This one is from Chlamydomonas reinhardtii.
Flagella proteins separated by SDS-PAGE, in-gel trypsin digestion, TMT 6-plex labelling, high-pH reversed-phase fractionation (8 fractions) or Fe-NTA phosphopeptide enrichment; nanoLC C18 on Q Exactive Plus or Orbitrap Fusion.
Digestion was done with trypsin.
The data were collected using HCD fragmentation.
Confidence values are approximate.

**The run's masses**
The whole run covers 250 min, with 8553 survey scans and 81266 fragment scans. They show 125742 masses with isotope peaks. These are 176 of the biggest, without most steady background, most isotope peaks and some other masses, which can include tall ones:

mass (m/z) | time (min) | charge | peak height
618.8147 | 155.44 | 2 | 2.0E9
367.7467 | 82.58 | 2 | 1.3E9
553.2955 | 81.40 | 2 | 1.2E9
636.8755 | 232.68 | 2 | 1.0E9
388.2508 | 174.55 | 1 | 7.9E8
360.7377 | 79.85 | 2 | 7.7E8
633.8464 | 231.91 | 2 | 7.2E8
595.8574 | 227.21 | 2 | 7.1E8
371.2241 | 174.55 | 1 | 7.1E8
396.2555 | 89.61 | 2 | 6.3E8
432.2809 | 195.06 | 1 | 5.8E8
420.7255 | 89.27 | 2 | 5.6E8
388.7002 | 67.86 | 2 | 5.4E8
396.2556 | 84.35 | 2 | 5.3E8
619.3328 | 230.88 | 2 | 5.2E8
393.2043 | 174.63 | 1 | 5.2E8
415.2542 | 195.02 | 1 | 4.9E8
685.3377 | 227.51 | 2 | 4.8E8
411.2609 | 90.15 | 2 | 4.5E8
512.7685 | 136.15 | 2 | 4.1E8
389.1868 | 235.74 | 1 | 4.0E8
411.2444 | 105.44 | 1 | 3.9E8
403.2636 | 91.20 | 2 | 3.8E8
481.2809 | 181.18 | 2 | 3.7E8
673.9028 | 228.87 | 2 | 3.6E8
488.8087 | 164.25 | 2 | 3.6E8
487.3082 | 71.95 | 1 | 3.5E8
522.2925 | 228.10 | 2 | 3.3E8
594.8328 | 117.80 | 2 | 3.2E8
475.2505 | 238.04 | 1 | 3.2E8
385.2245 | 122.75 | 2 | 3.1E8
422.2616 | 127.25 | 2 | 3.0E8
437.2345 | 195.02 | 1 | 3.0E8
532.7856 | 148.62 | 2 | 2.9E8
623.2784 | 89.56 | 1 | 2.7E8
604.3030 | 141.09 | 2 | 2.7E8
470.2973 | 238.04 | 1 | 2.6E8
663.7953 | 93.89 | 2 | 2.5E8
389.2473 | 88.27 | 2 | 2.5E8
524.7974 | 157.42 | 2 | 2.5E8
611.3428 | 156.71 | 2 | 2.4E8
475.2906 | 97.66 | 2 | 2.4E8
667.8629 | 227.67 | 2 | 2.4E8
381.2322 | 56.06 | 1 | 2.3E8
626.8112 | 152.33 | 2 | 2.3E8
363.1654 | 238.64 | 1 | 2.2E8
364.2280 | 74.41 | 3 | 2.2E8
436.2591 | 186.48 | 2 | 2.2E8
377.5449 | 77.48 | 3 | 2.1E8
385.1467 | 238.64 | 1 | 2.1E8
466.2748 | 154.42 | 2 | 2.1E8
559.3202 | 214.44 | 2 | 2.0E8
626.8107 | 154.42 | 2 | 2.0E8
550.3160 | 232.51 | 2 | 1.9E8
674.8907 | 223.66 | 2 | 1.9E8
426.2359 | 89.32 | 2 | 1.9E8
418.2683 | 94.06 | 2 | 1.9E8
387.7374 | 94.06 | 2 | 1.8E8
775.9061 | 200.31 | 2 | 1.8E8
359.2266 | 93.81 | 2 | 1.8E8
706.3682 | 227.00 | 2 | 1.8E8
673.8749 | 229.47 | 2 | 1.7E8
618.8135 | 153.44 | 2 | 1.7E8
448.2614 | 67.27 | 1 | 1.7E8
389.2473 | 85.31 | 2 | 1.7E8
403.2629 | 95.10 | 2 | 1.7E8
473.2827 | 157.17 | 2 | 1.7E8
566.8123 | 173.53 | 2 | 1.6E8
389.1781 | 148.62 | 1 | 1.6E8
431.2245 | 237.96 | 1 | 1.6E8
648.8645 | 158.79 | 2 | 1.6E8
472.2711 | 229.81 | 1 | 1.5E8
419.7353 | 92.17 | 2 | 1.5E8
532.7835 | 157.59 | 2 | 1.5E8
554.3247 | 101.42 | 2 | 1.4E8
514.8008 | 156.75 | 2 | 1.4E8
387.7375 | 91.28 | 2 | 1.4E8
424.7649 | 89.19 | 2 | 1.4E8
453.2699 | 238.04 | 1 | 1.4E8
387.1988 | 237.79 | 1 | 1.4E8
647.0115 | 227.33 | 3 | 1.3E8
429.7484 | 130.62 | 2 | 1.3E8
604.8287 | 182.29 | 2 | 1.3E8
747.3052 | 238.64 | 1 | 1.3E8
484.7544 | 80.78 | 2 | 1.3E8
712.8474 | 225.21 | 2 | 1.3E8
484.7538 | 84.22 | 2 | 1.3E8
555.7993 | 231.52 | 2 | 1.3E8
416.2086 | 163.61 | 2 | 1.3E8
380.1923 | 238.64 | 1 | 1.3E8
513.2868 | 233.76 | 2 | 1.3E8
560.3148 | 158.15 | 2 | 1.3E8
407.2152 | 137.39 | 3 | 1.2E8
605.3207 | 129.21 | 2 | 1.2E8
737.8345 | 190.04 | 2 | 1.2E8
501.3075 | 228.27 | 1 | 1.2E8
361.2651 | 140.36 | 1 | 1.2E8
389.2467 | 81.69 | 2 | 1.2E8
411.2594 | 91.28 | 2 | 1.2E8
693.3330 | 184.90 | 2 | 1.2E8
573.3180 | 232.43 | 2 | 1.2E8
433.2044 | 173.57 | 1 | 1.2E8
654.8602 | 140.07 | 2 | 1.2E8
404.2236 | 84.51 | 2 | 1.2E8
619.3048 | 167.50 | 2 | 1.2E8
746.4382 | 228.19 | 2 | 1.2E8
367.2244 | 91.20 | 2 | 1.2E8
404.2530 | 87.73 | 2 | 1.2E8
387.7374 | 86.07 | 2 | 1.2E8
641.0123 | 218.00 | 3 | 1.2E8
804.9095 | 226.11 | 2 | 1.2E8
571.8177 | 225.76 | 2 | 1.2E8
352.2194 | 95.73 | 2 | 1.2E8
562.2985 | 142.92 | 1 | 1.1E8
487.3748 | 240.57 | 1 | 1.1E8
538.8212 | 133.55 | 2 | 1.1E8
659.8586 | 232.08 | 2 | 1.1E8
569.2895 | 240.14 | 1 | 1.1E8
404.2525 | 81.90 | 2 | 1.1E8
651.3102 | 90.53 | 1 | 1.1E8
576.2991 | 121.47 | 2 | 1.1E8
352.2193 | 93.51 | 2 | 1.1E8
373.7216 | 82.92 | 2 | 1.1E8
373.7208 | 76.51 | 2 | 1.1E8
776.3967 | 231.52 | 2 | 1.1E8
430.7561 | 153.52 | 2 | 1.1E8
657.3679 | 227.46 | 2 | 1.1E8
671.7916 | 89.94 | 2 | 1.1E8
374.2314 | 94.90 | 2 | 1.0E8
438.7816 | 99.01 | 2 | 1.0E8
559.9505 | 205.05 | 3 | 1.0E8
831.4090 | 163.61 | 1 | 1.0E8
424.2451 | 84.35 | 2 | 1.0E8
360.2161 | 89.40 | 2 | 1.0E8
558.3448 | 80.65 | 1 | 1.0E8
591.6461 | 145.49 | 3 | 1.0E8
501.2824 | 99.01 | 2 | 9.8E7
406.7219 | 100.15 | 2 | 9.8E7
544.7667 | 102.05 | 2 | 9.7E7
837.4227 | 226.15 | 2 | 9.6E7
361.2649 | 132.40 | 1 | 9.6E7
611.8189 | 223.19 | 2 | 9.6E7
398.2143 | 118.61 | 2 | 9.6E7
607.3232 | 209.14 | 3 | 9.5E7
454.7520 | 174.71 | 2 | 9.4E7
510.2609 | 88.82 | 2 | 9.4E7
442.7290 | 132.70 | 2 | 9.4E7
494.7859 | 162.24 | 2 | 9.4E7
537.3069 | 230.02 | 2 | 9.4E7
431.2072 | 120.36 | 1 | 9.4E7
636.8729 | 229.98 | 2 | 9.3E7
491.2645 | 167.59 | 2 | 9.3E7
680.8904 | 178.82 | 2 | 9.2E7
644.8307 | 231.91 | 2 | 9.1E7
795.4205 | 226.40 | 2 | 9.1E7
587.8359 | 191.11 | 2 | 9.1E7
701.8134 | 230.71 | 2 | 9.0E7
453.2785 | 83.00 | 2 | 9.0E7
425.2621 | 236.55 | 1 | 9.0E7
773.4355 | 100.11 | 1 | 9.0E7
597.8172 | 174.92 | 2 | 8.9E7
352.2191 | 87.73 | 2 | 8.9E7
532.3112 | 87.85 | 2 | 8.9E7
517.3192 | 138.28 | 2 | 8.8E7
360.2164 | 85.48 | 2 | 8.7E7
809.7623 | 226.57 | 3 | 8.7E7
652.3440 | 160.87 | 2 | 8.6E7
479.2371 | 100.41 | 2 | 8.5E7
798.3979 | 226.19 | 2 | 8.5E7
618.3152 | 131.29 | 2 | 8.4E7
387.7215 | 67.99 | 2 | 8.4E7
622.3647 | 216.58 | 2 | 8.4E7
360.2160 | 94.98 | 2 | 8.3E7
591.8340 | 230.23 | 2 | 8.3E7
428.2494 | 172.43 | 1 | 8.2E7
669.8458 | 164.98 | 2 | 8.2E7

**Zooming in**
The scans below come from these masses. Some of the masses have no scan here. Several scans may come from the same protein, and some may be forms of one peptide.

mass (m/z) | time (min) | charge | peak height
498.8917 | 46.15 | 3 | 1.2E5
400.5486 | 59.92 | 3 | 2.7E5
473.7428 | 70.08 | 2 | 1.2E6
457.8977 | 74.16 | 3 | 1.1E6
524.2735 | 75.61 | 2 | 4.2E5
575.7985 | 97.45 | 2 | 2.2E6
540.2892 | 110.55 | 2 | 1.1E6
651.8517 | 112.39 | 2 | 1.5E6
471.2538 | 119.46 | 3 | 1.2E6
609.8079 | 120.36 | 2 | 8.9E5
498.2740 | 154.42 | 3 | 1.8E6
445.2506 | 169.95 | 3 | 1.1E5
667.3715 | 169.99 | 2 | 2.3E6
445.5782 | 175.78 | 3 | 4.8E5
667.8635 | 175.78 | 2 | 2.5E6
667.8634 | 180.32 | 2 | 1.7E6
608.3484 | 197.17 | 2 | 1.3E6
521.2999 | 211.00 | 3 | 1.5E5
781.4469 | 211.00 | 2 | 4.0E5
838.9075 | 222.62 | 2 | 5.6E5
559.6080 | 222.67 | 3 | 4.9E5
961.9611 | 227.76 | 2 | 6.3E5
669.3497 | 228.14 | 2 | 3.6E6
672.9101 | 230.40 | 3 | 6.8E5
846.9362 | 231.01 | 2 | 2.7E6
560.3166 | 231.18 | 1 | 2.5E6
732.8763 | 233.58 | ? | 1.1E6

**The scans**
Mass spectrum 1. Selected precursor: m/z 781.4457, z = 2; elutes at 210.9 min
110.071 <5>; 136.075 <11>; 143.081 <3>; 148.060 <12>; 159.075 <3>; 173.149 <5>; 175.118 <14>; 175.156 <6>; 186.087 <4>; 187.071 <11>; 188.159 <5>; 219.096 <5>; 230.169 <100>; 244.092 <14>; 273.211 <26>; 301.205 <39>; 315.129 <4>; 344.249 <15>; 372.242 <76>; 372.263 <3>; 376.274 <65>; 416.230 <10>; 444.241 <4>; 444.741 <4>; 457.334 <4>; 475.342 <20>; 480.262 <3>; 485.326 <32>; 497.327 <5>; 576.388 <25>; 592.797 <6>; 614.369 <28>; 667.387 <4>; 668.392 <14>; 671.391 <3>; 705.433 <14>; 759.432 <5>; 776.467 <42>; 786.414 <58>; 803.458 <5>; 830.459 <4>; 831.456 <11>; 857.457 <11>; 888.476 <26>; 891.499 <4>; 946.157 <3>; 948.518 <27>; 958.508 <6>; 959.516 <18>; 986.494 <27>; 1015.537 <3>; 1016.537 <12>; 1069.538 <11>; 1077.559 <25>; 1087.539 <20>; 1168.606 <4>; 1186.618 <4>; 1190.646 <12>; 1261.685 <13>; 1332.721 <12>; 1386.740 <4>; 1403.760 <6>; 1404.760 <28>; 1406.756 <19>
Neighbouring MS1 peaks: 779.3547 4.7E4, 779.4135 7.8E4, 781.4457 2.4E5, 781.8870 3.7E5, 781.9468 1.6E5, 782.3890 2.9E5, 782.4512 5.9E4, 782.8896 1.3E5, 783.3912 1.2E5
Fragment annotation:
y1: 376.274
y2: 475.342
y3: 576.388
y4: 705.433
y5: 776.467
y6: 891.499
y7: 948.518
y8: 1077.559
y9: 1190.646
y10: 1261.685
b1: 301.205
b2: 372.242
b3: 485.326
b4: 614.369
b5: 671.391
b6: 786.414
b7: 857.457
b8: 986.494
b9: 1087.539
b10: 1186.618
b9-H2O: 1069.538
b10-H2O: 1168.606
a1: 273.211
a2: 344.249
a3: 457.334
int. EG-CO: 159.075
int. EG: 187.071
int. GDA: 244.092
whole tag: 230.169
Peptide call: (+229.16)-AAIEGDAETVK(+229.16) (prob. 99%)
From: Heterokaryon incompatibility domain-containing protein (CHLRE_16g662951v5, A0A2K3CTM6)

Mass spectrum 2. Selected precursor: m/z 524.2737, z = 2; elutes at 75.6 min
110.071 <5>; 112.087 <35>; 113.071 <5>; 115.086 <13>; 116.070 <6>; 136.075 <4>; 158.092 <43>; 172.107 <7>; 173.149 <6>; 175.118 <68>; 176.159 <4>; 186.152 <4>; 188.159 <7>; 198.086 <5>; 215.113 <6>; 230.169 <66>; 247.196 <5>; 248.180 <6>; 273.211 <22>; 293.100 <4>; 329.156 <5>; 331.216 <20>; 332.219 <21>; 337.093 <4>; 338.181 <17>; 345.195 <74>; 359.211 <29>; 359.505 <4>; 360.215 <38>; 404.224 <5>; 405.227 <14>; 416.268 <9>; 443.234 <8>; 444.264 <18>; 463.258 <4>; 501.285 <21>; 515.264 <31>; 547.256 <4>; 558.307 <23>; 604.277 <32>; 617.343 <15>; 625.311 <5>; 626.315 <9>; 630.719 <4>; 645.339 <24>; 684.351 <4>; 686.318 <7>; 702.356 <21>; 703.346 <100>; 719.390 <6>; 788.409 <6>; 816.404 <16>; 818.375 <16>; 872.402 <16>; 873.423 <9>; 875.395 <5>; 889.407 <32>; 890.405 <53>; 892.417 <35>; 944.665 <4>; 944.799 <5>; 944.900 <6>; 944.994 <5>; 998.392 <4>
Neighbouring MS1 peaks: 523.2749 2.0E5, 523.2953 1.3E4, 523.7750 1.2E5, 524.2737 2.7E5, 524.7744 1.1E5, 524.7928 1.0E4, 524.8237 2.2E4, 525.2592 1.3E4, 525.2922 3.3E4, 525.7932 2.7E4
Fragment annotation:
y1: 175.118
y6: 547.256
y7: 604.277
y8: 703.346
b1: 345.195
b2: 444.264
b3: 501.285
b4: 558.307
b5: 645.339
b6: 702.356
b7: 816.404
b8: 873.423
y1-NH3: 158.092
y2-NH3: 215.113
y3-NH3: 329.156
y8-NH3: 686.318
b6-H2O: 684.351
a2: 416.268
a5: 617.343
a7: 788.409
precursor-H2O(2+): 515.264
imm. R-NH3: 112.087
whole tag: 230.169
Peptide call: (+229.16)-DVGGSGNGR (prob. 99%)
From: Uncharacterized protein (CHLRE_01g034500v5, A0A2K3E742)

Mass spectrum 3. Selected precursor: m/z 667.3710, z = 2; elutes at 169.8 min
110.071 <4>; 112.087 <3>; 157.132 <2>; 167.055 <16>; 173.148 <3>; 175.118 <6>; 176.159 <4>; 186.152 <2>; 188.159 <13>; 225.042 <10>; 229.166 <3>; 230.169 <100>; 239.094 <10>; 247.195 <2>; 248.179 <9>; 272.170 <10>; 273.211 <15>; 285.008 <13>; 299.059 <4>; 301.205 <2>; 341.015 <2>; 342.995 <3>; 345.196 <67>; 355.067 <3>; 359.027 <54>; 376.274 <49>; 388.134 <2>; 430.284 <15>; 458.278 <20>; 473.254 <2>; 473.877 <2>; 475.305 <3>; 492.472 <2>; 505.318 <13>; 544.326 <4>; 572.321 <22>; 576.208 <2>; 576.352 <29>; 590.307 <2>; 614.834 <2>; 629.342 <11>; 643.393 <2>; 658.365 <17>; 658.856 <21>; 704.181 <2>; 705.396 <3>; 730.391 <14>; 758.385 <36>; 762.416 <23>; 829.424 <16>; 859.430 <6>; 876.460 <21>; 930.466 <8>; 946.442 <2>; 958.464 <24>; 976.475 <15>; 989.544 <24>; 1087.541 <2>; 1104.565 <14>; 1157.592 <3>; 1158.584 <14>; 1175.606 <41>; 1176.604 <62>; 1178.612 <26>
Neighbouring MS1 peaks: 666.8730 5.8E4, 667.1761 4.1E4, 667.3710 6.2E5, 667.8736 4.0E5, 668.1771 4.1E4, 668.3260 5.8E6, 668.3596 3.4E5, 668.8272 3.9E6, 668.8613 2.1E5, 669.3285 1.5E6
Fragment annotation:
y1: 376.274
y2: 505.318
y3: 576.352
y4: 705.396
y5: 762.416
y6: 876.460
y7: 989.544
b1: 345.196
b2: 458.278
b3: 572.321
b4: 629.342
b5: 758.385
b6: 829.424
b7: 958.464
y6-NH3: 859.430
a2: 430.284
a3: 544.326
a5: 730.391
a7: 930.466
precursor-H2O(2+): 658.365
precursor-NH3(2+): 658.856
whole tag: 230.169
Peptide call: (+229.16)-DLNGEAEK(+229.16) (prob. 99%)
From: PPM-type phosphatase domain-containing protein (CHLRE_03g198000v5, A0A2K3DYR9)

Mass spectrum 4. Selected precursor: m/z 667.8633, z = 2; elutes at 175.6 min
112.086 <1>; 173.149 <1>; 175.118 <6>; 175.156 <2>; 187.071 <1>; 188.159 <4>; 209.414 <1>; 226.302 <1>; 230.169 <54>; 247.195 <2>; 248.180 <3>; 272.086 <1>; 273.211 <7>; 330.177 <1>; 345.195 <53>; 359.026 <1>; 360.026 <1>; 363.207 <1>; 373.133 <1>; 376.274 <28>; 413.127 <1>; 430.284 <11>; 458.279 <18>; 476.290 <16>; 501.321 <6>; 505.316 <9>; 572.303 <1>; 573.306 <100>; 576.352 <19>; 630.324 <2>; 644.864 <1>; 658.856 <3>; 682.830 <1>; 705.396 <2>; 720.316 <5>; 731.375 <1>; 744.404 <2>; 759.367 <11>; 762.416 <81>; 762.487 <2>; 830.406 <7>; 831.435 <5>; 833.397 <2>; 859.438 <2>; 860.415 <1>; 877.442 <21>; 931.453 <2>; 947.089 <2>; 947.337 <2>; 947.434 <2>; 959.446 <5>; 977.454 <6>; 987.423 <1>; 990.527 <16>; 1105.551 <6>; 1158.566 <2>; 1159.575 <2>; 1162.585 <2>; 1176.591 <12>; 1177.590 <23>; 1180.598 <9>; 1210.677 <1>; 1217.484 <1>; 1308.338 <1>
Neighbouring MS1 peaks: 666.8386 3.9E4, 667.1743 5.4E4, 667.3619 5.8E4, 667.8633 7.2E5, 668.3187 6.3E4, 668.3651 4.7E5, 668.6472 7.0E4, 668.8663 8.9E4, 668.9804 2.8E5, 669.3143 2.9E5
Against scan 3, the neutral mass is about 0.98 Da heavier. Recurring here: that scan's b1, b2, y1, y2, y3, y4 and y5. Shifted by that mass: that scan's b3 to 573.306, b4 to 630.324, b5 to 759.367, b6 to 830.406, b7 to 959.446.
Fragment annotation:
y1: 376.274
y2: 505.316
y3: 576.352
y4: 705.396
y5: 762.416
y6: 877.442
y7: 990.527
b1: 345.195
b2: 458.279
b3: 573.306
b4: 630.324
b5: 759.367
b6: 830.406
b7: 959.446
y5-H2O: 744.404
y6-H2O: 859.438
y6-NH3: 860.415
a2: 430.284
a5: 731.375
a7: 931.453
precursor-H2O(2+): 658.856
int. GE: 187.071
int. N(+0.98)GEA: 373.133
whole tag: 230.169
Peptide call: (+229.16)-DLN(+0.98)GEAEK(+229.16) (prob. 99%)
From: PPM-type phosphatase domain-containing protein (CHLRE_03g198000v5, A0A2K3DYR9)

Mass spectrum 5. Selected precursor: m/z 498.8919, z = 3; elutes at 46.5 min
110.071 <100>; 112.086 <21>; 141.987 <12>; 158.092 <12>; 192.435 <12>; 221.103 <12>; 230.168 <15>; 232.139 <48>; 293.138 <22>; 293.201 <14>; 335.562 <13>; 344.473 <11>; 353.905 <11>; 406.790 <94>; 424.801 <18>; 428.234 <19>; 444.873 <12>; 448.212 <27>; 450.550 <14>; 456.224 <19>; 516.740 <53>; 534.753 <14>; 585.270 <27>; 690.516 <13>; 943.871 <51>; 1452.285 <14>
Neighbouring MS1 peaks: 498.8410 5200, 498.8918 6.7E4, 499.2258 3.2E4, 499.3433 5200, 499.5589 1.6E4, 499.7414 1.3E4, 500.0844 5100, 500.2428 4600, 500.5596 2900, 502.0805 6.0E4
Fragment annotation: no ion series assigned
Peptide call: none found

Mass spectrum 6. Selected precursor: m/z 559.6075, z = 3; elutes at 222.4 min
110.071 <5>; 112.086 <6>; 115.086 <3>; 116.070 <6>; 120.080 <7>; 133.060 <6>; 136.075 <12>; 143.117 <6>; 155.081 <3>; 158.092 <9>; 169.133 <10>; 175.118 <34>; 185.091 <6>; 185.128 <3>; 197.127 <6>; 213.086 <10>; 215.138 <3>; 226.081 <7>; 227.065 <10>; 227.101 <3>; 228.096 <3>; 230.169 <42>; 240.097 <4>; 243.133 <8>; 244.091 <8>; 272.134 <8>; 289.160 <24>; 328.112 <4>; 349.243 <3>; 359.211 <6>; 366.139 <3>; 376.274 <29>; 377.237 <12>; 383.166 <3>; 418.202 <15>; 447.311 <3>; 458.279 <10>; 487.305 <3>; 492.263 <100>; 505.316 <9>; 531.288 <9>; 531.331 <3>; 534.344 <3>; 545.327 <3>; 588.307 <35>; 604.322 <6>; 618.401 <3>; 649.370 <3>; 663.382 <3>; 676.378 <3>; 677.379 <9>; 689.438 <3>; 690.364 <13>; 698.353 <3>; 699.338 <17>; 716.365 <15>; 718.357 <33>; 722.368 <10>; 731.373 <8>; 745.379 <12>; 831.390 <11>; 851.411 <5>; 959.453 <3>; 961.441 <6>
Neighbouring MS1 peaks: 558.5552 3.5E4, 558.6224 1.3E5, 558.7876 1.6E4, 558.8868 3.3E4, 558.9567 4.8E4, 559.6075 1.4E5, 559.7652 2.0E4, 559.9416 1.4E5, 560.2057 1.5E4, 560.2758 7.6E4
Fragment annotation:
y1: 175.118
y2: 289.160
y3: 418.202
y4: 531.288
y5: 588.307
y6: 716.365
y7: 831.390
y8: 959.453
b1: 377.237
b2: 492.263
b4: 718.357
b6: 961.441
y1-NH3: 158.092
y2-NH3: 272.134
y6-H2O: 698.353
y6-NH3: 699.338
a1: 349.243
a4: 690.364
int. DP-CO: 185.091
int. DP: 213.086
int. LE-CO: 215.138
int. PE: 227.101
int. LE: 243.133
int. QD: 244.091
imm. R-NH3: 112.086
imm. F: 120.080
whole tag: 230.169
Peptide call: (+229.16)-FDPEQDQGLENR (prob. 99%)
From: ENTH domain-containing protein (CHLRE_09g393136v5, A0A2K3DEC1)

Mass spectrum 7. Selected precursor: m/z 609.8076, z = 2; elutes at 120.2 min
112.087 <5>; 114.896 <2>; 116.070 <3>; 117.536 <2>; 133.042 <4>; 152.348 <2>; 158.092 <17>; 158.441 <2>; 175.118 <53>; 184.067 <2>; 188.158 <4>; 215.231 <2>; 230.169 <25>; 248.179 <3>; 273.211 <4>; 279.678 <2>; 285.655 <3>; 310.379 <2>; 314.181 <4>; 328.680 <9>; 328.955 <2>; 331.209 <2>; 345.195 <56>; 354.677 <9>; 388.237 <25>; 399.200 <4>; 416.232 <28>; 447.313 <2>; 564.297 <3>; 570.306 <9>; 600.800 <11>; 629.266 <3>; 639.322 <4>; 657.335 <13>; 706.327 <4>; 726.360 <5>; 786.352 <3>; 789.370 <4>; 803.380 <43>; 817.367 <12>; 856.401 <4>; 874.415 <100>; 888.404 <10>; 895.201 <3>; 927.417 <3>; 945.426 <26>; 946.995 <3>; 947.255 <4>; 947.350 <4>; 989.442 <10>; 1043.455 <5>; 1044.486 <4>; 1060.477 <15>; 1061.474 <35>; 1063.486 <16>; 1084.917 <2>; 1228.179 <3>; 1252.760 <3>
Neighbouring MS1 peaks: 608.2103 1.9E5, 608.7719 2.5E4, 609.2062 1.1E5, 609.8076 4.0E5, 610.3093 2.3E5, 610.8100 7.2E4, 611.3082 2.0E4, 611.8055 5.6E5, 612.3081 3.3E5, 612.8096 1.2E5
Fragment annotation:
y1: 175.118
y3: 331.209
y7: 706.327
y8: 803.380
y9: 874.415
b1: 345.195
b2: 416.232
b4: 570.306
b5: 657.335
b6: 817.367
b7: 888.404
b8: 945.426
b9: 1044.486
y1-NH3: 158.092
y3-NH3: 314.181
y8-NH3: 786.352
y9-H2O: 856.401
b5-H2O: 639.322
b8-H2O: 927.417
a2: 388.237
a6: 789.370
precursor-H2O(2+): 600.800
imm. R-NH3: 112.087
imm. C(cam): 133.042
whole tag: 230.169
Peptide call: (+229.16)-DAPGSC(+57.02)AGVR (prob. 99%)
From: Uncharacterized protein (CHLRE_08g359650v5, A0A2K3DGD0)

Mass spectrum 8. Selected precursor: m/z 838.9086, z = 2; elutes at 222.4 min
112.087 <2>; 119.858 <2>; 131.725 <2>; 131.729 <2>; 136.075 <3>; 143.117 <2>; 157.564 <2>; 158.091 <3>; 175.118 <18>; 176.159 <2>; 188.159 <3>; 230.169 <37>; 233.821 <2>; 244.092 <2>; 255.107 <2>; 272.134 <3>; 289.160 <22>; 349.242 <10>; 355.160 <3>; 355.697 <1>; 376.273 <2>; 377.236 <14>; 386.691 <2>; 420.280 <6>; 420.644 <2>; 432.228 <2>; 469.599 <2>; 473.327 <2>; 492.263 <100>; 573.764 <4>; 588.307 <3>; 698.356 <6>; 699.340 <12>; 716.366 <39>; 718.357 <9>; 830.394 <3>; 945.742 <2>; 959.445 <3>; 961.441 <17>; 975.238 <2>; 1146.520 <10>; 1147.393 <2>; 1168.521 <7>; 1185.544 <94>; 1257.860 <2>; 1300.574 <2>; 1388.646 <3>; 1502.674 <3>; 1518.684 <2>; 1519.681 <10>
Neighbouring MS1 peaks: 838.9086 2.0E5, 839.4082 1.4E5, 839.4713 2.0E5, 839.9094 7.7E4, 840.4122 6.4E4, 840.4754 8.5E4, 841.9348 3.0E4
The same neutral mass as scan 6, at another charge and at about the same time. Recurring here: that scan's b2, b4, b6, y1, y2, y5, y6 and y8.
Fragment annotation:
y1: 175.118
y2: 289.160
y5: 588.307
y6: 716.366
y8: 959.445
y10: 1185.544
y11: 1300.574
b1: 377.236
b2: 492.263
b4: 718.357
b6: 961.441
b8: 1146.520
b10: 1388.646
y1-NH3: 158.091
y2-NH3: 272.134
y6-H2O: 698.356
y6-NH3: 699.340
y10-NH3: 1168.521
a1: 349.242
precursor-NH3(2+): 830.394
int. QD: 244.092
int. PEQ: 355.160
imm. R-NH3: 112.087
whole tag: 230.169
Peptide call: (+229.16)-FDPEQDQGLENR (prob. 99%)
From: ENTH domain-containing protein (CHLRE_09g393136v5, A0A2K3DEC1)

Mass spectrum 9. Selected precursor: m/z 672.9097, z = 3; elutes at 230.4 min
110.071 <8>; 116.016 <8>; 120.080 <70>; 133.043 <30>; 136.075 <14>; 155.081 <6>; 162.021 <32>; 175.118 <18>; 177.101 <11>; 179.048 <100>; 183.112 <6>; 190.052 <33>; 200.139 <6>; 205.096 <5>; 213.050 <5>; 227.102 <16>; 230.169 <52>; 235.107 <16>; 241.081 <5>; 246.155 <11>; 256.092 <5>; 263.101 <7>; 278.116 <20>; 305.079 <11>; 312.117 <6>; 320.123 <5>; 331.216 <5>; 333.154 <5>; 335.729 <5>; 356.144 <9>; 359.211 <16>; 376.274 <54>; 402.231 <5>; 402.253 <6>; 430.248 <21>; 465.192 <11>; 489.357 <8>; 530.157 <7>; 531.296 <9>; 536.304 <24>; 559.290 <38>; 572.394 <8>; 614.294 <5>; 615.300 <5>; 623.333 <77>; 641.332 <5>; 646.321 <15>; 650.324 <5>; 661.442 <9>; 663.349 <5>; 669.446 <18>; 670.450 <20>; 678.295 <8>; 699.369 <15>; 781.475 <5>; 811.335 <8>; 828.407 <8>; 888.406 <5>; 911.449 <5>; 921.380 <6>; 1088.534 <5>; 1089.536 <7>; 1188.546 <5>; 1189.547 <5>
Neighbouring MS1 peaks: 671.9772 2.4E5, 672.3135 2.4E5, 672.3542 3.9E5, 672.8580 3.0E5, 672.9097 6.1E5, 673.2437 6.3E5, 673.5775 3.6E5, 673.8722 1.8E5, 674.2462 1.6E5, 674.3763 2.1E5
Fragment annotation: no ion series assigned
Peptide call: no peptide assigned

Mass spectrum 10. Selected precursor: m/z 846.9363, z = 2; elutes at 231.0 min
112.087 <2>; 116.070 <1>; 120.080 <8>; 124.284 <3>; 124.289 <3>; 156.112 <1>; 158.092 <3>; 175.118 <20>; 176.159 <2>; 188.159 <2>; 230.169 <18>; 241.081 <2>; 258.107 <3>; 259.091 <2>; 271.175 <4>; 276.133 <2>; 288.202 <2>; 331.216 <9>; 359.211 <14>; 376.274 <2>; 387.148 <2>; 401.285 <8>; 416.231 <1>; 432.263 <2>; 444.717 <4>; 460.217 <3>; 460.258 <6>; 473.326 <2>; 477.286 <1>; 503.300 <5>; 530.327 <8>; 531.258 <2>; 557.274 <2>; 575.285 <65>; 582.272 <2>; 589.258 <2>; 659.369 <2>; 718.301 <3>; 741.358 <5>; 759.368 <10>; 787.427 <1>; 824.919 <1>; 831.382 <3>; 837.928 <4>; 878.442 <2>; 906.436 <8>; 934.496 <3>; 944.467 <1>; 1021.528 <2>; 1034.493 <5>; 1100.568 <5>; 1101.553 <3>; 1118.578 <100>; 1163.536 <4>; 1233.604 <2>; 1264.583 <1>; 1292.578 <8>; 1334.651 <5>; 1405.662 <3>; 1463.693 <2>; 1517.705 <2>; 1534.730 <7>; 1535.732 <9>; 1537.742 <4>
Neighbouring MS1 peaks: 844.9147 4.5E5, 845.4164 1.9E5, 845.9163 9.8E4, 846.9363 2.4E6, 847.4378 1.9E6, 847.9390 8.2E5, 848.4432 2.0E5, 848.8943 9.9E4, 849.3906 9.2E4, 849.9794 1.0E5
Fragment annotation:
y1: 175.118
y2: 288.202
y3: 401.285
y4: 530.327
y5: 659.369
y6: 787.427
y7: 934.496
y8: 1021.528
y9: 1118.578
y10: 1233.604
y11: 1334.651
b1: 359.211
b2: 460.258
b3: 575.285
b5: 759.368
b6: 906.436
b7: 1034.493
b8: 1163.536
b9: 1292.578
b10: 1405.662
y1-NH3: 158.092
y2-NH3: 271.175
y9-H2O: 1100.568
y9-NH3: 1101.553
b3-H2O: 557.274
b5-H2O: 741.358
a1: 331.216
a2: 432.263
a6: 878.442
a9: 1264.583
precursor-H2O(2+): 837.928
int. EE-H2O: 241.081
int. QE: 258.107
int. EE: 259.091
int. FQ: 276.133
int. QEE: 387.148
int. PSFQ: 460.217
int. PSFQE: 589.258
int. PSFQEE: 718.301
imm. R-NH3: 112.087
imm. F: 120.080
whole tag: 230.169
Peptide call: (+229.16)-ETDPSFQEELLR (prob. 99%)
From: ENTH domain-containing protein (CHLRE_09g393136v5, A0A2K3DEC1)

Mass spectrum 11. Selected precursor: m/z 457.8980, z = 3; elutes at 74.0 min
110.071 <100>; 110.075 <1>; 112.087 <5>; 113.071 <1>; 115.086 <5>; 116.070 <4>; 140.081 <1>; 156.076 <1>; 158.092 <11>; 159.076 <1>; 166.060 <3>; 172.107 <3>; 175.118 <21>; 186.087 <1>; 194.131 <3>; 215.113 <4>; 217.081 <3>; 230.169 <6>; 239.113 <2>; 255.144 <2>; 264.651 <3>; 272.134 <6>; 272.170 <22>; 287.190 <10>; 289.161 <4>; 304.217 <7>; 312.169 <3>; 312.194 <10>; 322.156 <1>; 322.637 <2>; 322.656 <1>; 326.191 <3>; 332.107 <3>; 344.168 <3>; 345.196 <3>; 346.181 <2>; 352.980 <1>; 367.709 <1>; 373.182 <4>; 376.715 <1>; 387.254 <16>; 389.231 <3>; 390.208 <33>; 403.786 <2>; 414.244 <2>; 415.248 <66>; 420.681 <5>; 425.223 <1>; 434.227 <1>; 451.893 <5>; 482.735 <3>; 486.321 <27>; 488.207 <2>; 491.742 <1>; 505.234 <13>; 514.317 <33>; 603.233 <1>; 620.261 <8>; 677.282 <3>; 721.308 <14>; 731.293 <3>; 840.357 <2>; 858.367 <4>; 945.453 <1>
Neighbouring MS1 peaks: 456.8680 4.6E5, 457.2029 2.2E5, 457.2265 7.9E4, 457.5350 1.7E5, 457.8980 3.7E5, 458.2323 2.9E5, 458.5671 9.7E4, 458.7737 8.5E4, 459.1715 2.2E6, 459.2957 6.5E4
Fragment annotation:
y1: 175.118
y3: 289.161
y4: 390.208
y5: 505.234
y6: 620.261
y7: 721.308
y8: 858.367
b1: 287.190
b2: 415.248
b3: 514.317
b4(2+): 326.191
b5(2+): 376.715
b6(2+): 434.227
b7(2+): 491.742
y1-NH3: 158.092
y2-NH3: 215.113
y3-NH3: 272.134
y4-NH3: 373.182
y5-NH3: 488.207
y6-NH3: 603.233
y8-H2O: 840.357
y8-H2O(2+): 420.681
b5-H2O(2+): 367.709
b6-H2O(2+): 425.223
b7-H2O(2+): 482.735
a2: 387.254
a3: 486.321
precursor-H2O(3+): 451.893
int. TG: 159.076
int. TD: 217.081
int. HT: 239.113
int. TDD: 332.107
imm. H: 110.071
imm. R-NH3: 112.087
whole tag: 230.169
Peptide call: (+229.16)-GQVHTDDTGGR (prob. 99%)
From: Uncharacterized protein (CHLRE_01g034500v5, A0A2K3E742)

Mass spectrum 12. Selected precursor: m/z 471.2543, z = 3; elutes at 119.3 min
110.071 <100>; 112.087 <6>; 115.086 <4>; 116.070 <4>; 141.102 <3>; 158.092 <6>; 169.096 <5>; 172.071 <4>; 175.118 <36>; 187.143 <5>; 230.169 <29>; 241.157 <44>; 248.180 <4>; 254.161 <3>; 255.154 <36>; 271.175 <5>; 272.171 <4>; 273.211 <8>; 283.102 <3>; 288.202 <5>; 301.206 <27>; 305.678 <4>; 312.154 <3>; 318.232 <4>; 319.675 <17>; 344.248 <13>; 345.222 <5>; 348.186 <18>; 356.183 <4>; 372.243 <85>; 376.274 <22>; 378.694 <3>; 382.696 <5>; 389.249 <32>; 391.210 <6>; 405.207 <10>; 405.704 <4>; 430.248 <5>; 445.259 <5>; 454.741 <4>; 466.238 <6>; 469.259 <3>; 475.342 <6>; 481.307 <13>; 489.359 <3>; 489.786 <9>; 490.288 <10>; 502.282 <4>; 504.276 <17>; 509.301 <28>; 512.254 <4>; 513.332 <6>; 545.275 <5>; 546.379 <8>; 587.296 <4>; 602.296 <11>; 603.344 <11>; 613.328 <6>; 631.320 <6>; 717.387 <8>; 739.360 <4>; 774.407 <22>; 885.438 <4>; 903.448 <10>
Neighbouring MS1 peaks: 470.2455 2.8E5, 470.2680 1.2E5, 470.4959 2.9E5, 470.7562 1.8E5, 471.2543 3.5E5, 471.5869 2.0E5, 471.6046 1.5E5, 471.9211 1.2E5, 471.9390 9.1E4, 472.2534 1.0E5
Fragment annotation:
y1: 175.118
y2: 288.202
y3: 389.249
y4: 504.276
y5: 603.344
y6: 717.387
y7: 774.407
y8: 903.448
b1: 301.206
b2: 372.243
b3: 509.301
b3(2+): 255.154
b4(2+): 319.675
b5(2+): 348.186
b6(2+): 405.207
b7(2+): 454.741
b8(2+): 512.254
y1-NH3: 158.092
y2-NH3: 271.175
y8-H2O: 885.438
a1: 273.211
a2: 344.248
a3: 481.307
int. GN: 172.071
imm. H: 110.071
imm. R-NH3: 112.087
whole tag: 230.169
Peptide call: (+229.16)-AAHEGNVDTIR (prob. 99%)
From: Heterokaryon incompatibility domain-containing protein (CHLRE_16g662951v5, A0A2K3CTM6)

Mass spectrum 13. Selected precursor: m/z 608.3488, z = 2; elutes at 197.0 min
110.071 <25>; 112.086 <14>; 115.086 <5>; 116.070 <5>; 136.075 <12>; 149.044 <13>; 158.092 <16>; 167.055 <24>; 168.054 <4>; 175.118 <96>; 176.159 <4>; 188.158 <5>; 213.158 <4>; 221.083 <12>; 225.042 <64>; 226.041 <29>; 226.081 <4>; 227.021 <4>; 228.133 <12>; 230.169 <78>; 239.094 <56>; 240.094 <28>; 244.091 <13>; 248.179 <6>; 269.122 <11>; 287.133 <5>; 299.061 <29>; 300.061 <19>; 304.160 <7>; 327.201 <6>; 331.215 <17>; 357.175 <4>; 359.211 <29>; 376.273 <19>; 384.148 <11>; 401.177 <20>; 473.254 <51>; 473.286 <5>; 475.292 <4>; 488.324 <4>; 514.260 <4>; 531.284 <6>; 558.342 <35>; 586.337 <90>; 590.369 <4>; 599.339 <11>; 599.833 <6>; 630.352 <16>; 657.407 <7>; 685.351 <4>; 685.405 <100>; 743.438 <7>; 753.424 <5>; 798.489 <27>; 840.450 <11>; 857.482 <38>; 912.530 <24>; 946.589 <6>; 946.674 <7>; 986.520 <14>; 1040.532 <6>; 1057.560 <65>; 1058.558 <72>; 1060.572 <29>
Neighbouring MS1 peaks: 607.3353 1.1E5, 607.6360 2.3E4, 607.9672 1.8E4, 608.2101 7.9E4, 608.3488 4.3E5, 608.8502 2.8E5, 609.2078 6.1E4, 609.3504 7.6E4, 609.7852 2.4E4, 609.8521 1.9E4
Fragment annotation:
y1: 175.118
y2: 304.160
y4: 531.284
y5: 630.352
y6: 743.438
y7: 857.482
b1: 359.211
b2: 473.254
b3: 586.337
b4: 685.405
b5: 798.489
b6: 912.530
y1-NH3: 158.092
y2-NH3: 287.133
y3-NH3: 401.177
y4-NH3: 514.260
y7-NH3: 840.450
a1: 331.215
a3: 558.342
a4: 657.407
precursor-H2O(2+): 599.339
precursor-NH3(2+): 599.833
int. LV: 213.158
int. NE-H2O: 226.081
int. NL: 228.133
int. NE: 244.091
int. NLV: 327.201
int. INE: 357.175
imm. R-NH3: 112.086
whole tag: 230.169
Peptide call: (+229.16)-ENLVINER (prob. 99%)
From: ENTH domain-containing protein (CHLRE_09g393136v5, A0A2K3DEC1)

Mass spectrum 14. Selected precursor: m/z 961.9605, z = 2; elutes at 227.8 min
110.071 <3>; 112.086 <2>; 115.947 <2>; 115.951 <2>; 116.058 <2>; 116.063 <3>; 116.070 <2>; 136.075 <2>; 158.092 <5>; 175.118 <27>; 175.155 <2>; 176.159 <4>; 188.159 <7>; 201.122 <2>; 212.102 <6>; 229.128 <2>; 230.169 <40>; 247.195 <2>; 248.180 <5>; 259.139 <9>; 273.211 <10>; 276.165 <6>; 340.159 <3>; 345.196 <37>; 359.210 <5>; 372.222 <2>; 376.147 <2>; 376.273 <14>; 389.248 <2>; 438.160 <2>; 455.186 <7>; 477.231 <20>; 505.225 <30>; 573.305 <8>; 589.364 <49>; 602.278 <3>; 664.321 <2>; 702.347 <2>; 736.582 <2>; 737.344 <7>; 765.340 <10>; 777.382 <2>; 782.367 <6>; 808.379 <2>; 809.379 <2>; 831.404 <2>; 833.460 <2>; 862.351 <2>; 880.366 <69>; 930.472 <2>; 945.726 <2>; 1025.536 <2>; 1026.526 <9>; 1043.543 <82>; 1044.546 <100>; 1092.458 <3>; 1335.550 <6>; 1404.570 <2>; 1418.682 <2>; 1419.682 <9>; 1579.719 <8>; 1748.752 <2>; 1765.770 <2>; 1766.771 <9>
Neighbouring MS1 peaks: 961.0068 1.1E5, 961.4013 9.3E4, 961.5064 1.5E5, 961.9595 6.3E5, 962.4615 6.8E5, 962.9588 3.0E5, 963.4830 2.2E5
Fragment annotation:
y1: 175.118
y2: 276.165
y3: 389.248
y5: 589.364
y9: 1043.543
y12: 1418.682
b1: 345.196
b2: 505.225
b3: 602.278
b4: 765.340
b5: 880.366
y1-NH3: 158.092
y2-NH3: 259.139
y3-NH3: 372.222
y9-H2O: 1025.536
b5-H2O: 862.351
a2: 477.231
a4: 737.344
int. SL: 201.122
int. PN: 212.102
int. PNQ: 340.159
int. PYD: 376.147
int. DPNQ: 455.186
imm. R-NH3: 112.086
imm. Y: 136.075
whole tag: 230.169
y9 iso1: 1044.546
Peptide call: (+229.16)-DC(+57.02)PYDPNQDSLLTR (prob. 99%)
From: V-type proton ATPase subunit F (CHLRE_10g446550v5, A8HZ87)

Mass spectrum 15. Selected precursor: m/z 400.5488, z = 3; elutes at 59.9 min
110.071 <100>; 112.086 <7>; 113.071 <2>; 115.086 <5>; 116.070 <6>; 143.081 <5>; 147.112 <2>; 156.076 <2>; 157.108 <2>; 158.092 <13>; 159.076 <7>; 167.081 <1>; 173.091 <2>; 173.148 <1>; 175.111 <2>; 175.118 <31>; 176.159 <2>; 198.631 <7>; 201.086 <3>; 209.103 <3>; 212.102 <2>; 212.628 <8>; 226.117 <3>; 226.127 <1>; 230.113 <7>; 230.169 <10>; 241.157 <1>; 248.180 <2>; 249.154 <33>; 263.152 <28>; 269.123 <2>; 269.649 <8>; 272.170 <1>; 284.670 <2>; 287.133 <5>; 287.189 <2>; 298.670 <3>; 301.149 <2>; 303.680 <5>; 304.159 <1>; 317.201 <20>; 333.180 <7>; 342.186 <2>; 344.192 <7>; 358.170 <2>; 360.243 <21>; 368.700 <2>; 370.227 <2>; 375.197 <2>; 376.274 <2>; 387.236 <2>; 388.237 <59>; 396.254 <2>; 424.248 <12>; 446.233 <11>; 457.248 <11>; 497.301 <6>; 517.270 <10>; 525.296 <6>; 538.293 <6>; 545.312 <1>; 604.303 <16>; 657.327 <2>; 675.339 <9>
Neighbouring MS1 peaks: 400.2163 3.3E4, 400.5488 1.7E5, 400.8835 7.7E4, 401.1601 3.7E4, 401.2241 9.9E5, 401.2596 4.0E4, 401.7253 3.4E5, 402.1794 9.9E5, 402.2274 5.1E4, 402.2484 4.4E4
Fragment annotation:
y1: 175.118
y2: 304.159
y3: 375.197
y4: 446.233
y5: 517.270
y6: 604.303
y7: 675.339
b1: 317.201
b2: 388.237
b3: 525.296
b3(2+): 263.152
b4(2+): 298.670
b5(2+): 342.186
y1-H2O: 157.108
y1-NH3: 158.092
y2-NH3: 287.133
y3-NH3: 358.170
y7-H2O: 657.327
b2-H2O: 370.227
b5-H2O(2+): 333.180
b6-H2O(2+): 368.700
a2: 360.243
a3: 497.301
int. AA-CO: 115.086
int. AA: 143.081
int. AS: 159.076
int. AE-CO: 173.091
int. AE: 201.086
int. AH: 209.103
int. ASA-H2O: 212.102
int. ASA: 230.113
int. ASAA: 301.149
imm. H: 110.071
imm. R-NH3: 112.086
whole tag: 230.169
Peptide call: (+229.16)-SAHASAAAER (prob. 99%)
From: Uncharacterized protein (CHLRE_01g034500v5, A0A2K3E742)

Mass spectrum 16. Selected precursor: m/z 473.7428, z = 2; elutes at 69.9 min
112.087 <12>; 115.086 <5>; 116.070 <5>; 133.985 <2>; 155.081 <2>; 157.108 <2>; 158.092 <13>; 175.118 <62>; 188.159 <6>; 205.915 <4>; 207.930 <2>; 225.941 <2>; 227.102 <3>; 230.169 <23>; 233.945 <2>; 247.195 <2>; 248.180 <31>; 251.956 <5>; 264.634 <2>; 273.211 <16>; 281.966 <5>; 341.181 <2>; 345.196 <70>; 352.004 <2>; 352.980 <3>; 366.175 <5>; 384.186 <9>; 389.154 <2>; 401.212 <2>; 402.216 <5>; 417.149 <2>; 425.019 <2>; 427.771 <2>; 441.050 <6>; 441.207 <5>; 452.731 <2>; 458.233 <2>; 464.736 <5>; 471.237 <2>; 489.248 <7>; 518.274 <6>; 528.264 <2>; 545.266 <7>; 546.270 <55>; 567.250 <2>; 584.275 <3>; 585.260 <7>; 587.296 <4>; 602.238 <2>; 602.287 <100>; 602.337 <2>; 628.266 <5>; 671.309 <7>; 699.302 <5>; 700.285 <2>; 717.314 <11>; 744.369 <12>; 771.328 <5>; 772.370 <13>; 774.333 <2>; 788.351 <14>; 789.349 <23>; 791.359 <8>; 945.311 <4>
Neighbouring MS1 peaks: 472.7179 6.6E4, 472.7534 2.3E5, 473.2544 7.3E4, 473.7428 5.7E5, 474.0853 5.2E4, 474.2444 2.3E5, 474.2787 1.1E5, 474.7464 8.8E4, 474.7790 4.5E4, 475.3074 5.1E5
Fragment annotation:
y1: 175.118
y3: 401.212
y4: 458.233
y5: 545.266
y6: 602.287
b1: 345.196
b2: 402.216
b3: 489.248
b4: 546.270
b6: 772.370
y1-H2O: 157.108
y1-NH3: 158.092
y3-NH3: 384.186
y4-NH3: 441.207
y6-H2O: 584.275
y6-NH3: 585.260
b3-H2O: 471.237
b4-H2O: 528.264
a4: 518.274
a6: 744.369
precursor-H2O(2+): 464.736
int. GP: 155.081
int. PE: 227.102
imm. R-NH3: 112.087
whole tag: 230.169
Peptide call: (+229.16)-N(+0.98)GSGPER (prob. 99%)
From: PPM-type phosphatase domain-containing protein (CHLRE_03g198000v5, A0A2K3DYR9)

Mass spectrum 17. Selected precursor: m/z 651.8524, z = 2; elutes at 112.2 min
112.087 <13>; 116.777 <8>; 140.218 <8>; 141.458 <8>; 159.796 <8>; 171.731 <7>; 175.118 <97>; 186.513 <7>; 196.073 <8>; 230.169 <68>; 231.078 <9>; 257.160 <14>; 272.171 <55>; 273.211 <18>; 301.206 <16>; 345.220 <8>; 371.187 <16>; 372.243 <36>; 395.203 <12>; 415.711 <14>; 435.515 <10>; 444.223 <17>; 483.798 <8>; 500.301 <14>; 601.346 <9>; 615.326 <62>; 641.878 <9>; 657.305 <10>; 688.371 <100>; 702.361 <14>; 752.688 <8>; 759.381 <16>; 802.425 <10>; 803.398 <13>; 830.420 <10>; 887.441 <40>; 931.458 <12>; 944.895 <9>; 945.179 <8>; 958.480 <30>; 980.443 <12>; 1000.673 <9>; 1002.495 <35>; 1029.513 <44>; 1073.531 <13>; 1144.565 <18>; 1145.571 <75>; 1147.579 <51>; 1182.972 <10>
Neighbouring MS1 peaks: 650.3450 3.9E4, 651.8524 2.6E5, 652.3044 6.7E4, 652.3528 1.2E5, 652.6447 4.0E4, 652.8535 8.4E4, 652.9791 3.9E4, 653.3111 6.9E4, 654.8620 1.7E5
Fragment annotation:
y1: 175.118
y3: 345.220
y7: 601.346
y8: 688.371
y9: 803.398
y10: 931.458
y11: 1002.495
b1: 301.206
b2: 372.243
b3: 500.301
b4: 615.326
b5: 702.361
b6: 759.381
b7: 830.420
b8: 887.441
b9: 958.480
b10: 1029.513
y2-NH3: 257.160
a1: 273.211
a7: 802.425
imm. R-NH3: 112.087
whole tag: 230.169
Peptide call: (+229.16)-AAQDSGAGAAVR (prob. 99%)
From: Heterokaryon incompatibility domain-containing protein (CHLRE_16g662951v5, A0A2K3CTM6)

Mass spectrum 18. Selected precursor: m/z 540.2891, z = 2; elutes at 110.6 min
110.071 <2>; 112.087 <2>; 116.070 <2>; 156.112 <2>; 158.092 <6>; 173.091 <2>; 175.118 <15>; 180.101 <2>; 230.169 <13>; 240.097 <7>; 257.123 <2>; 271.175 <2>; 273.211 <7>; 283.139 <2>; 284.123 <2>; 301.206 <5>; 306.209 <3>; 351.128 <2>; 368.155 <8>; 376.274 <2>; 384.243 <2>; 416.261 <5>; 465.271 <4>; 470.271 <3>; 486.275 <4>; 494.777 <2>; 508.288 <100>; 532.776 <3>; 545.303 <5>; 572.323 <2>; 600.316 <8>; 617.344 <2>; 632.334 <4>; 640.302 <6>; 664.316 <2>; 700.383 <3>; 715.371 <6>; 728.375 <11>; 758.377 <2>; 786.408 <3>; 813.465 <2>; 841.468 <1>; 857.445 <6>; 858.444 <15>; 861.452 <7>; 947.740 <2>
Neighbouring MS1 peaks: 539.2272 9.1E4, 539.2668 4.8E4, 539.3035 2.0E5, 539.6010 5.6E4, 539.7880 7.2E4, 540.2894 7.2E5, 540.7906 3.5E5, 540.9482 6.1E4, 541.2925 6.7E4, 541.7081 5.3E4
Fragment annotation:
y1: 175.118
y3: 416.261
y4: 545.303
y5: 632.334
b1: 301.206
b4: 664.316
y1-NH3: 158.092
y2-NH3: 271.175
y6-CH4SO: 715.371
b2-CH4SO: 384.243
b4-CH4SO: 600.316
b5-CH4SO: 728.375
a1: 273.211
precursor-CH4SO(2+): 508.288
imm. R-NH3: 112.087
whole tag: 230.169
Peptide call: (+229.16)-AM(+15.99)SEQLR (prob. 99%)
From: Uncharacterized protein (CHLRE_01g034500v5, A0A2K3E742)

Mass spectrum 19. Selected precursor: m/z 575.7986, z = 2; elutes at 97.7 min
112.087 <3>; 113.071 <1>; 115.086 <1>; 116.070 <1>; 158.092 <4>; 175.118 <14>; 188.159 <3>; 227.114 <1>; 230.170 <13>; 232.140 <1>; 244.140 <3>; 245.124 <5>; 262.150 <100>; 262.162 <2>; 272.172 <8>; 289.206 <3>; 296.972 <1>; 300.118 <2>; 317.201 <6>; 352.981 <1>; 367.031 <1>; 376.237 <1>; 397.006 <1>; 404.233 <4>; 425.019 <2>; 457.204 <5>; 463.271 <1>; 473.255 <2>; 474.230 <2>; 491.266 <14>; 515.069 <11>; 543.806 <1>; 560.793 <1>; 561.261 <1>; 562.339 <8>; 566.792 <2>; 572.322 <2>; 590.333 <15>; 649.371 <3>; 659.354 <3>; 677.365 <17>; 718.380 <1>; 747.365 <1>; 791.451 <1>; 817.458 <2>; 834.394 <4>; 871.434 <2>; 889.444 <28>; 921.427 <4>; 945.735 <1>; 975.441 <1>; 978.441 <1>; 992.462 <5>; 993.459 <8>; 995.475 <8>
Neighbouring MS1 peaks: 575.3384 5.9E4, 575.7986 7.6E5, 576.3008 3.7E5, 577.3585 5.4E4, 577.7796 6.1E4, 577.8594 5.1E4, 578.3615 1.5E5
Fragment annotation:
y1: 175.118
y2: 262.150
y4: 474.230
y5: 561.261
y7: 747.365
y8: 834.394
b1: 317.201
b2: 404.233
b3: 491.266
b4: 590.333
b5: 677.365
b7: 889.444
y1-NH3: 158.092
y2-H2O: 244.140
y2-NH3: 245.124
y4-NH3: 457.204
b3-H2O: 473.255
b4-H2O: 572.322
b5-H2O: 659.354
b7-H2O: 871.434
a1: 289.206
a2: 376.237
a3: 463.271
a4: 562.339
a5: 649.371
precursor-H2O(2+): 566.792
int. SPD: 300.118
imm. R-NH3: 112.087
whole tag: 230.170
Peptide call: (+229.16)-SSSVSPDSR (prob. 99%)
From: Uncharacterized protein (CHLRE_01g034500v5, A0A2K3E742)

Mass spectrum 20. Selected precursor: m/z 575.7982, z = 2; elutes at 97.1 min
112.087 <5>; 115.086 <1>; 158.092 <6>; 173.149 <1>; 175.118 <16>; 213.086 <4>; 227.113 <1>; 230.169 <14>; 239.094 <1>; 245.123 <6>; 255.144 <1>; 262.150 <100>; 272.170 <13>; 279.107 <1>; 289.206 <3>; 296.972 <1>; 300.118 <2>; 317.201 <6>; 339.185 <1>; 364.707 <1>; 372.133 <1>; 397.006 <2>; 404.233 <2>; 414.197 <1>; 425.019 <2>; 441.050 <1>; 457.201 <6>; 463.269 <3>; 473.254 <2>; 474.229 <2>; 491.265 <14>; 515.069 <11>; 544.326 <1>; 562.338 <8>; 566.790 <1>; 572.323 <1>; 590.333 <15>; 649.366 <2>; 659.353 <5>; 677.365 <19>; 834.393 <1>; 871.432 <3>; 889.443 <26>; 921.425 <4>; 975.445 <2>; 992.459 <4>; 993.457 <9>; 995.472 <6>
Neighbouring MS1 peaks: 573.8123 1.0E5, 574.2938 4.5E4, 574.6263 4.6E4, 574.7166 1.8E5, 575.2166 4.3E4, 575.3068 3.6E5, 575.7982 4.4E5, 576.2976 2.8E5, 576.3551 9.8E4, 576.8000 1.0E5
The same precursor as scan 19. Shared peaks include scan 19's b3, b4, b5, b7, y1, y2, y4 and y8.
Fragment annotation:
y1: 175.118
y2: 262.150
y4: 474.229
y8: 834.393
b1: 317.201
b2: 404.233
b3: 491.265
b4: 590.333
b5: 677.365
b7: 889.443
y1-NH3: 158.092
y2-NH3: 245.123
y4-NH3: 457.201
b3-H2O: 473.254
b4-H2O: 572.323
b5-H2O: 659.353
b7-H2O: 871.432
a1: 289.206
a3: 463.269
a4: 562.338
a5: 649.366
precursor-H2O(2+): 566.790
int. PD: 213.086
int. SPD: 300.118
imm. R-NH3: 112.087
whole tag: 230.169
Peptide call: (+229.16)-SSSVSPDSR (prob. 99%)
From: Uncharacterized protein (CHLRE_01g034500v5, A0A2K3E742)

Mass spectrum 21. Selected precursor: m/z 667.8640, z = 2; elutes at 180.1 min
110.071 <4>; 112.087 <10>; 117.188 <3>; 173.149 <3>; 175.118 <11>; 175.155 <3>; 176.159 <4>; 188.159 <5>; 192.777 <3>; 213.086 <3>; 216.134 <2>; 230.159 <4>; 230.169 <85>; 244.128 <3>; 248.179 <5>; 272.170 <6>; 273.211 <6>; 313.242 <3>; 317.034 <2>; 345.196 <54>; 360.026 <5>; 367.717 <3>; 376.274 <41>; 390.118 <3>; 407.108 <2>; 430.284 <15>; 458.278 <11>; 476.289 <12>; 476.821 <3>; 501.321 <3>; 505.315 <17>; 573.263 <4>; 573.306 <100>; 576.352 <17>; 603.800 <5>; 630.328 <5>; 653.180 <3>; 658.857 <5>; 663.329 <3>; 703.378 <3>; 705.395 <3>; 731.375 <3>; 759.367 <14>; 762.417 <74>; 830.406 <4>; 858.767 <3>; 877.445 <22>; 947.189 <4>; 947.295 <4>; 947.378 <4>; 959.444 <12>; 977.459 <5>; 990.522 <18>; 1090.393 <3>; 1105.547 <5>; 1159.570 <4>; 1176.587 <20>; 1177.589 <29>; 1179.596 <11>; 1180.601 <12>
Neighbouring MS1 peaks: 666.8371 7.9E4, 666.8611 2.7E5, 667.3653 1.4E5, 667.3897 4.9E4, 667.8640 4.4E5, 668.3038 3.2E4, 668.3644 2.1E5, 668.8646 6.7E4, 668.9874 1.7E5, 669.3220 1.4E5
Same precursor as scan 4, but 4 min later. The peaks in common include scan 4's b7, y1, y2, y3, y4, y5, y6 and y7.
Fragment annotation:
y1: 376.274
y2: 505.315
y3: 576.352
y4: 705.395
y5: 762.417
y6: 877.445
y7: 990.522
b1: 345.196
b2: 458.278
b3: 573.306
b4: 630.328
b5: 759.367
b6: 830.406
b7: 959.444
a2: 430.284
a5: 731.375
precursor-H2O(2+): 658.857
whole tag: 230.169
Peptide call: (+229.16)-DLN(+0.98)GEAEK(+229.16) (prob. 99%)
From: PPM-type phosphatase domain-containing protein (CHLRE_03g198000v5, A0A2K3DYR9)

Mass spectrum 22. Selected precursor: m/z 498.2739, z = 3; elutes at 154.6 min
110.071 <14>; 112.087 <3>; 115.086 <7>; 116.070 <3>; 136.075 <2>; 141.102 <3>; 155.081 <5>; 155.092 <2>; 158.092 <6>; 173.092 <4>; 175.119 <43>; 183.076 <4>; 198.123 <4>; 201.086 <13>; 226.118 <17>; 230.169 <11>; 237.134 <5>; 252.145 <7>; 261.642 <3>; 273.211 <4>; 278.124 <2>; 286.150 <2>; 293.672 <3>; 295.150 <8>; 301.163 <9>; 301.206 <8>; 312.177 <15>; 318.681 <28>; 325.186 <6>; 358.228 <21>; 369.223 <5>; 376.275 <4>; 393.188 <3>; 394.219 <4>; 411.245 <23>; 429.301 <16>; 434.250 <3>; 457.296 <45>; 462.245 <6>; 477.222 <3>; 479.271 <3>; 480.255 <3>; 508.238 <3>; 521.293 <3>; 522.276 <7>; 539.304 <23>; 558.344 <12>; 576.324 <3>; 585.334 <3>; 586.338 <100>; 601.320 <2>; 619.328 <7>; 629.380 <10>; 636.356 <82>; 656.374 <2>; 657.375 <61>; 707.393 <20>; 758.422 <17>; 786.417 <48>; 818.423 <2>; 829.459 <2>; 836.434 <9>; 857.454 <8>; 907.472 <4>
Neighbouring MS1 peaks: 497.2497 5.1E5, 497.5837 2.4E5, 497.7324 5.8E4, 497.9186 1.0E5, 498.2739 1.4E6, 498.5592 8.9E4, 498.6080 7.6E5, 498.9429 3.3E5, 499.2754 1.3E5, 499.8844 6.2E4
Fragment annotation:
y1: 175.119
y2: 312.177
y3: 411.245
y4: 539.304
y5: 636.356
y5(2+): 318.681
y6: 707.393
y7: 836.434
y8: 907.472
b1: 301.206
b2: 358.228
b3: 457.296
b4: 586.338
b5: 657.375
b6: 786.417
b7: 857.454
y1-NH3: 158.092
y2-NH3: 295.150
y3-NH3: 394.219
y4-H2O: 521.293
y4-NH3: 522.276
y4-NH3(2+): 261.642
y5-NH3: 619.328
y7-H2O: 818.423
a1: 273.211
a3: 429.301
a4: 558.344
a5: 629.380
a6: 758.422
a7: 829.459
int. EA-CO: 173.092
int. EA-H2O: 183.076
int. PQ-CO: 198.123
int. EA: 201.086
int. PQ: 226.118
int. VH: 237.134
int. PQV: 325.186
int. PQVH: 462.245
imm. H: 110.071
imm. R-NH3: 112.087
whole tag: 230.169
Peptide call: (+229.16)-AGVEAEAPQVHR (prob. 99%)
From: Small ribosomal subunit protein uS10 domain-containing protein (CHLRE_16g660150v5, A0A2K3CTK0)

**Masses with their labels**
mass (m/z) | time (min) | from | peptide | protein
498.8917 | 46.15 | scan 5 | no label | -
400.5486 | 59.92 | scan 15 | (+229.16)-SAHASAAAER | Uncharacterized protein (A0A2K3E742)
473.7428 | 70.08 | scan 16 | (+229.16)-N(+0.98)GSGPER | PPM-type phosphatase domain-containing protein (A0A2K3DYR9)
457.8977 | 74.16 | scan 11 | (+229.16)-GQVHTDDTGGR | Uncharacterized protein (A0A2K3E742)
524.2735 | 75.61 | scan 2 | (+229.16)-DVGGSGNGR | Uncharacterized protein (A0A2K3E742)
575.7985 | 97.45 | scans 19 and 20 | (+229.16)-SSSVSPDSR | Uncharacterized protein (A0A2K3E742)
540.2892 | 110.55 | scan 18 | (+229.16)-AM(+15.99)SEQLR | Uncharacterized protein (A0A2K3E742)
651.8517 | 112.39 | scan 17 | (+229.16)-AAQDSGAGAAVR | Heterokaryon incompatibility domain-containing protein (A0A2K3CTM6)
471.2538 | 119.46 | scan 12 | (+229.16)-AAHEGNVDTIR | Heterokaryon incompatibility domain-containing protein (A0A2K3CTM6)
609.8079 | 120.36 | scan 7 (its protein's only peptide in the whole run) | (+229.16)-DAPGSC(+57.02)AGVR | Uncharacterized protein (A0A2K3DGD0) (rests on one peptide)
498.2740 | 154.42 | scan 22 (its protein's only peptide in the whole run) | (+229.16)-AGVEAEAPQVHR | Small ribosomal subunit protein uS10 domain-containing protein (A0A2K3CTK0) (rests on one peptide)
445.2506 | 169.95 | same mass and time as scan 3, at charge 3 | (+229.16)-DLNGEAEK(+229.16) | PPM-type phosphatase domain-containing protein (A0A2K3DYR9)
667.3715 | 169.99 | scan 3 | (+229.16)-DLNGEAEK(+229.16) | PPM-type phosphatase domain-containing protein (A0A2K3DYR9)
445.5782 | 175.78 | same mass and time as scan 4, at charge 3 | (+229.16)-DLN(+0.98)GEAEK(+229.16) | PPM-type phosphatase domain-containing protein (A0A2K3DYR9)
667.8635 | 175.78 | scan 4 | (+229.16)-DLN(+0.98)GEAEK(+229.16) | PPM-type phosphatase domain-containing protein (A0A2K3DYR9)
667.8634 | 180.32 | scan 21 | (+229.16)-DLN(+0.98)GEAEK(+229.16) | PPM-type phosphatase domain-containing protein (A0A2K3DYR9)
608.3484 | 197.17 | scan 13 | (+229.16)-ENLVINER | ENTH domain-containing protein (A0A2K3DEC1)
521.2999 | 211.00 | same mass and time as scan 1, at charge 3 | (+229.16)-AAIEGDAETVK(+229.16) | Heterokaryon incompatibility domain-containing protein (A0A2K3CTM6)
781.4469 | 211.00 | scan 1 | (+229.16)-AAIEGDAETVK(+229.16) | Heterokaryon incompatibility domain-containing protein (A0A2K3CTM6)
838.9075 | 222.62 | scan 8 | (+229.16)-FDPEQDQGLENR | ENTH domain-containing protein (A0A2K3DEC1)
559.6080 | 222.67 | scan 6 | (+229.16)-FDPEQDQGLENR | ENTH domain-containing protein (A0A2K3DEC1)
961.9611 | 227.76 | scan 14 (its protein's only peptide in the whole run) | (+229.16)-DC(+57.02)PYDPNQDSLLTR | V-type proton ATPase subunit F (A8HZ87) (rests on one peptide)
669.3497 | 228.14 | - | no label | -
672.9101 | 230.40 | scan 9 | no label | -
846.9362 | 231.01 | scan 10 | (+229.16)-ETDPSFQEELLR | ENTH domain-containing protein (A0A2K3DEC1)
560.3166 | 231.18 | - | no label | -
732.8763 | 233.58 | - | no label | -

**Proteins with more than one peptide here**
- Scans 1, 12 and 17: 3 peptides of Heterokaryon incompatibility domain-containing protein (CHLRE_16g662951v5, A0A2K3CTM6). These scans cover residues 979-989, 1046-1056 and 1114-1125 of its 1591 residues.
- Scans 2, 11, 15, 18, 19 and 20: 5 peptides of Uncharacterized protein (CHLRE_01g034500v5, A0A2K3E742). These scans cover residues 2331-2340, 2389-2397, 3369-3375, 3714-3722 and 4037-4047 of its 4587 residues.
- Scans 3, 4, 16 and 21: 2 peptides of PPM-type phosphatase domain-containing protein (CHLRE_03g198000v5, A0A2K3DYR9). These scans cover residues 81-88 and 137-143 of its 331 residues.
- Scans 6, 8, 10 and 13: 3 peptides of ENTH domain-containing protein (CHLRE_09g393136v5, A0A2K3DEC1). These scans cover residues 109-120, 170-181 and 268-275 of its 731 residues.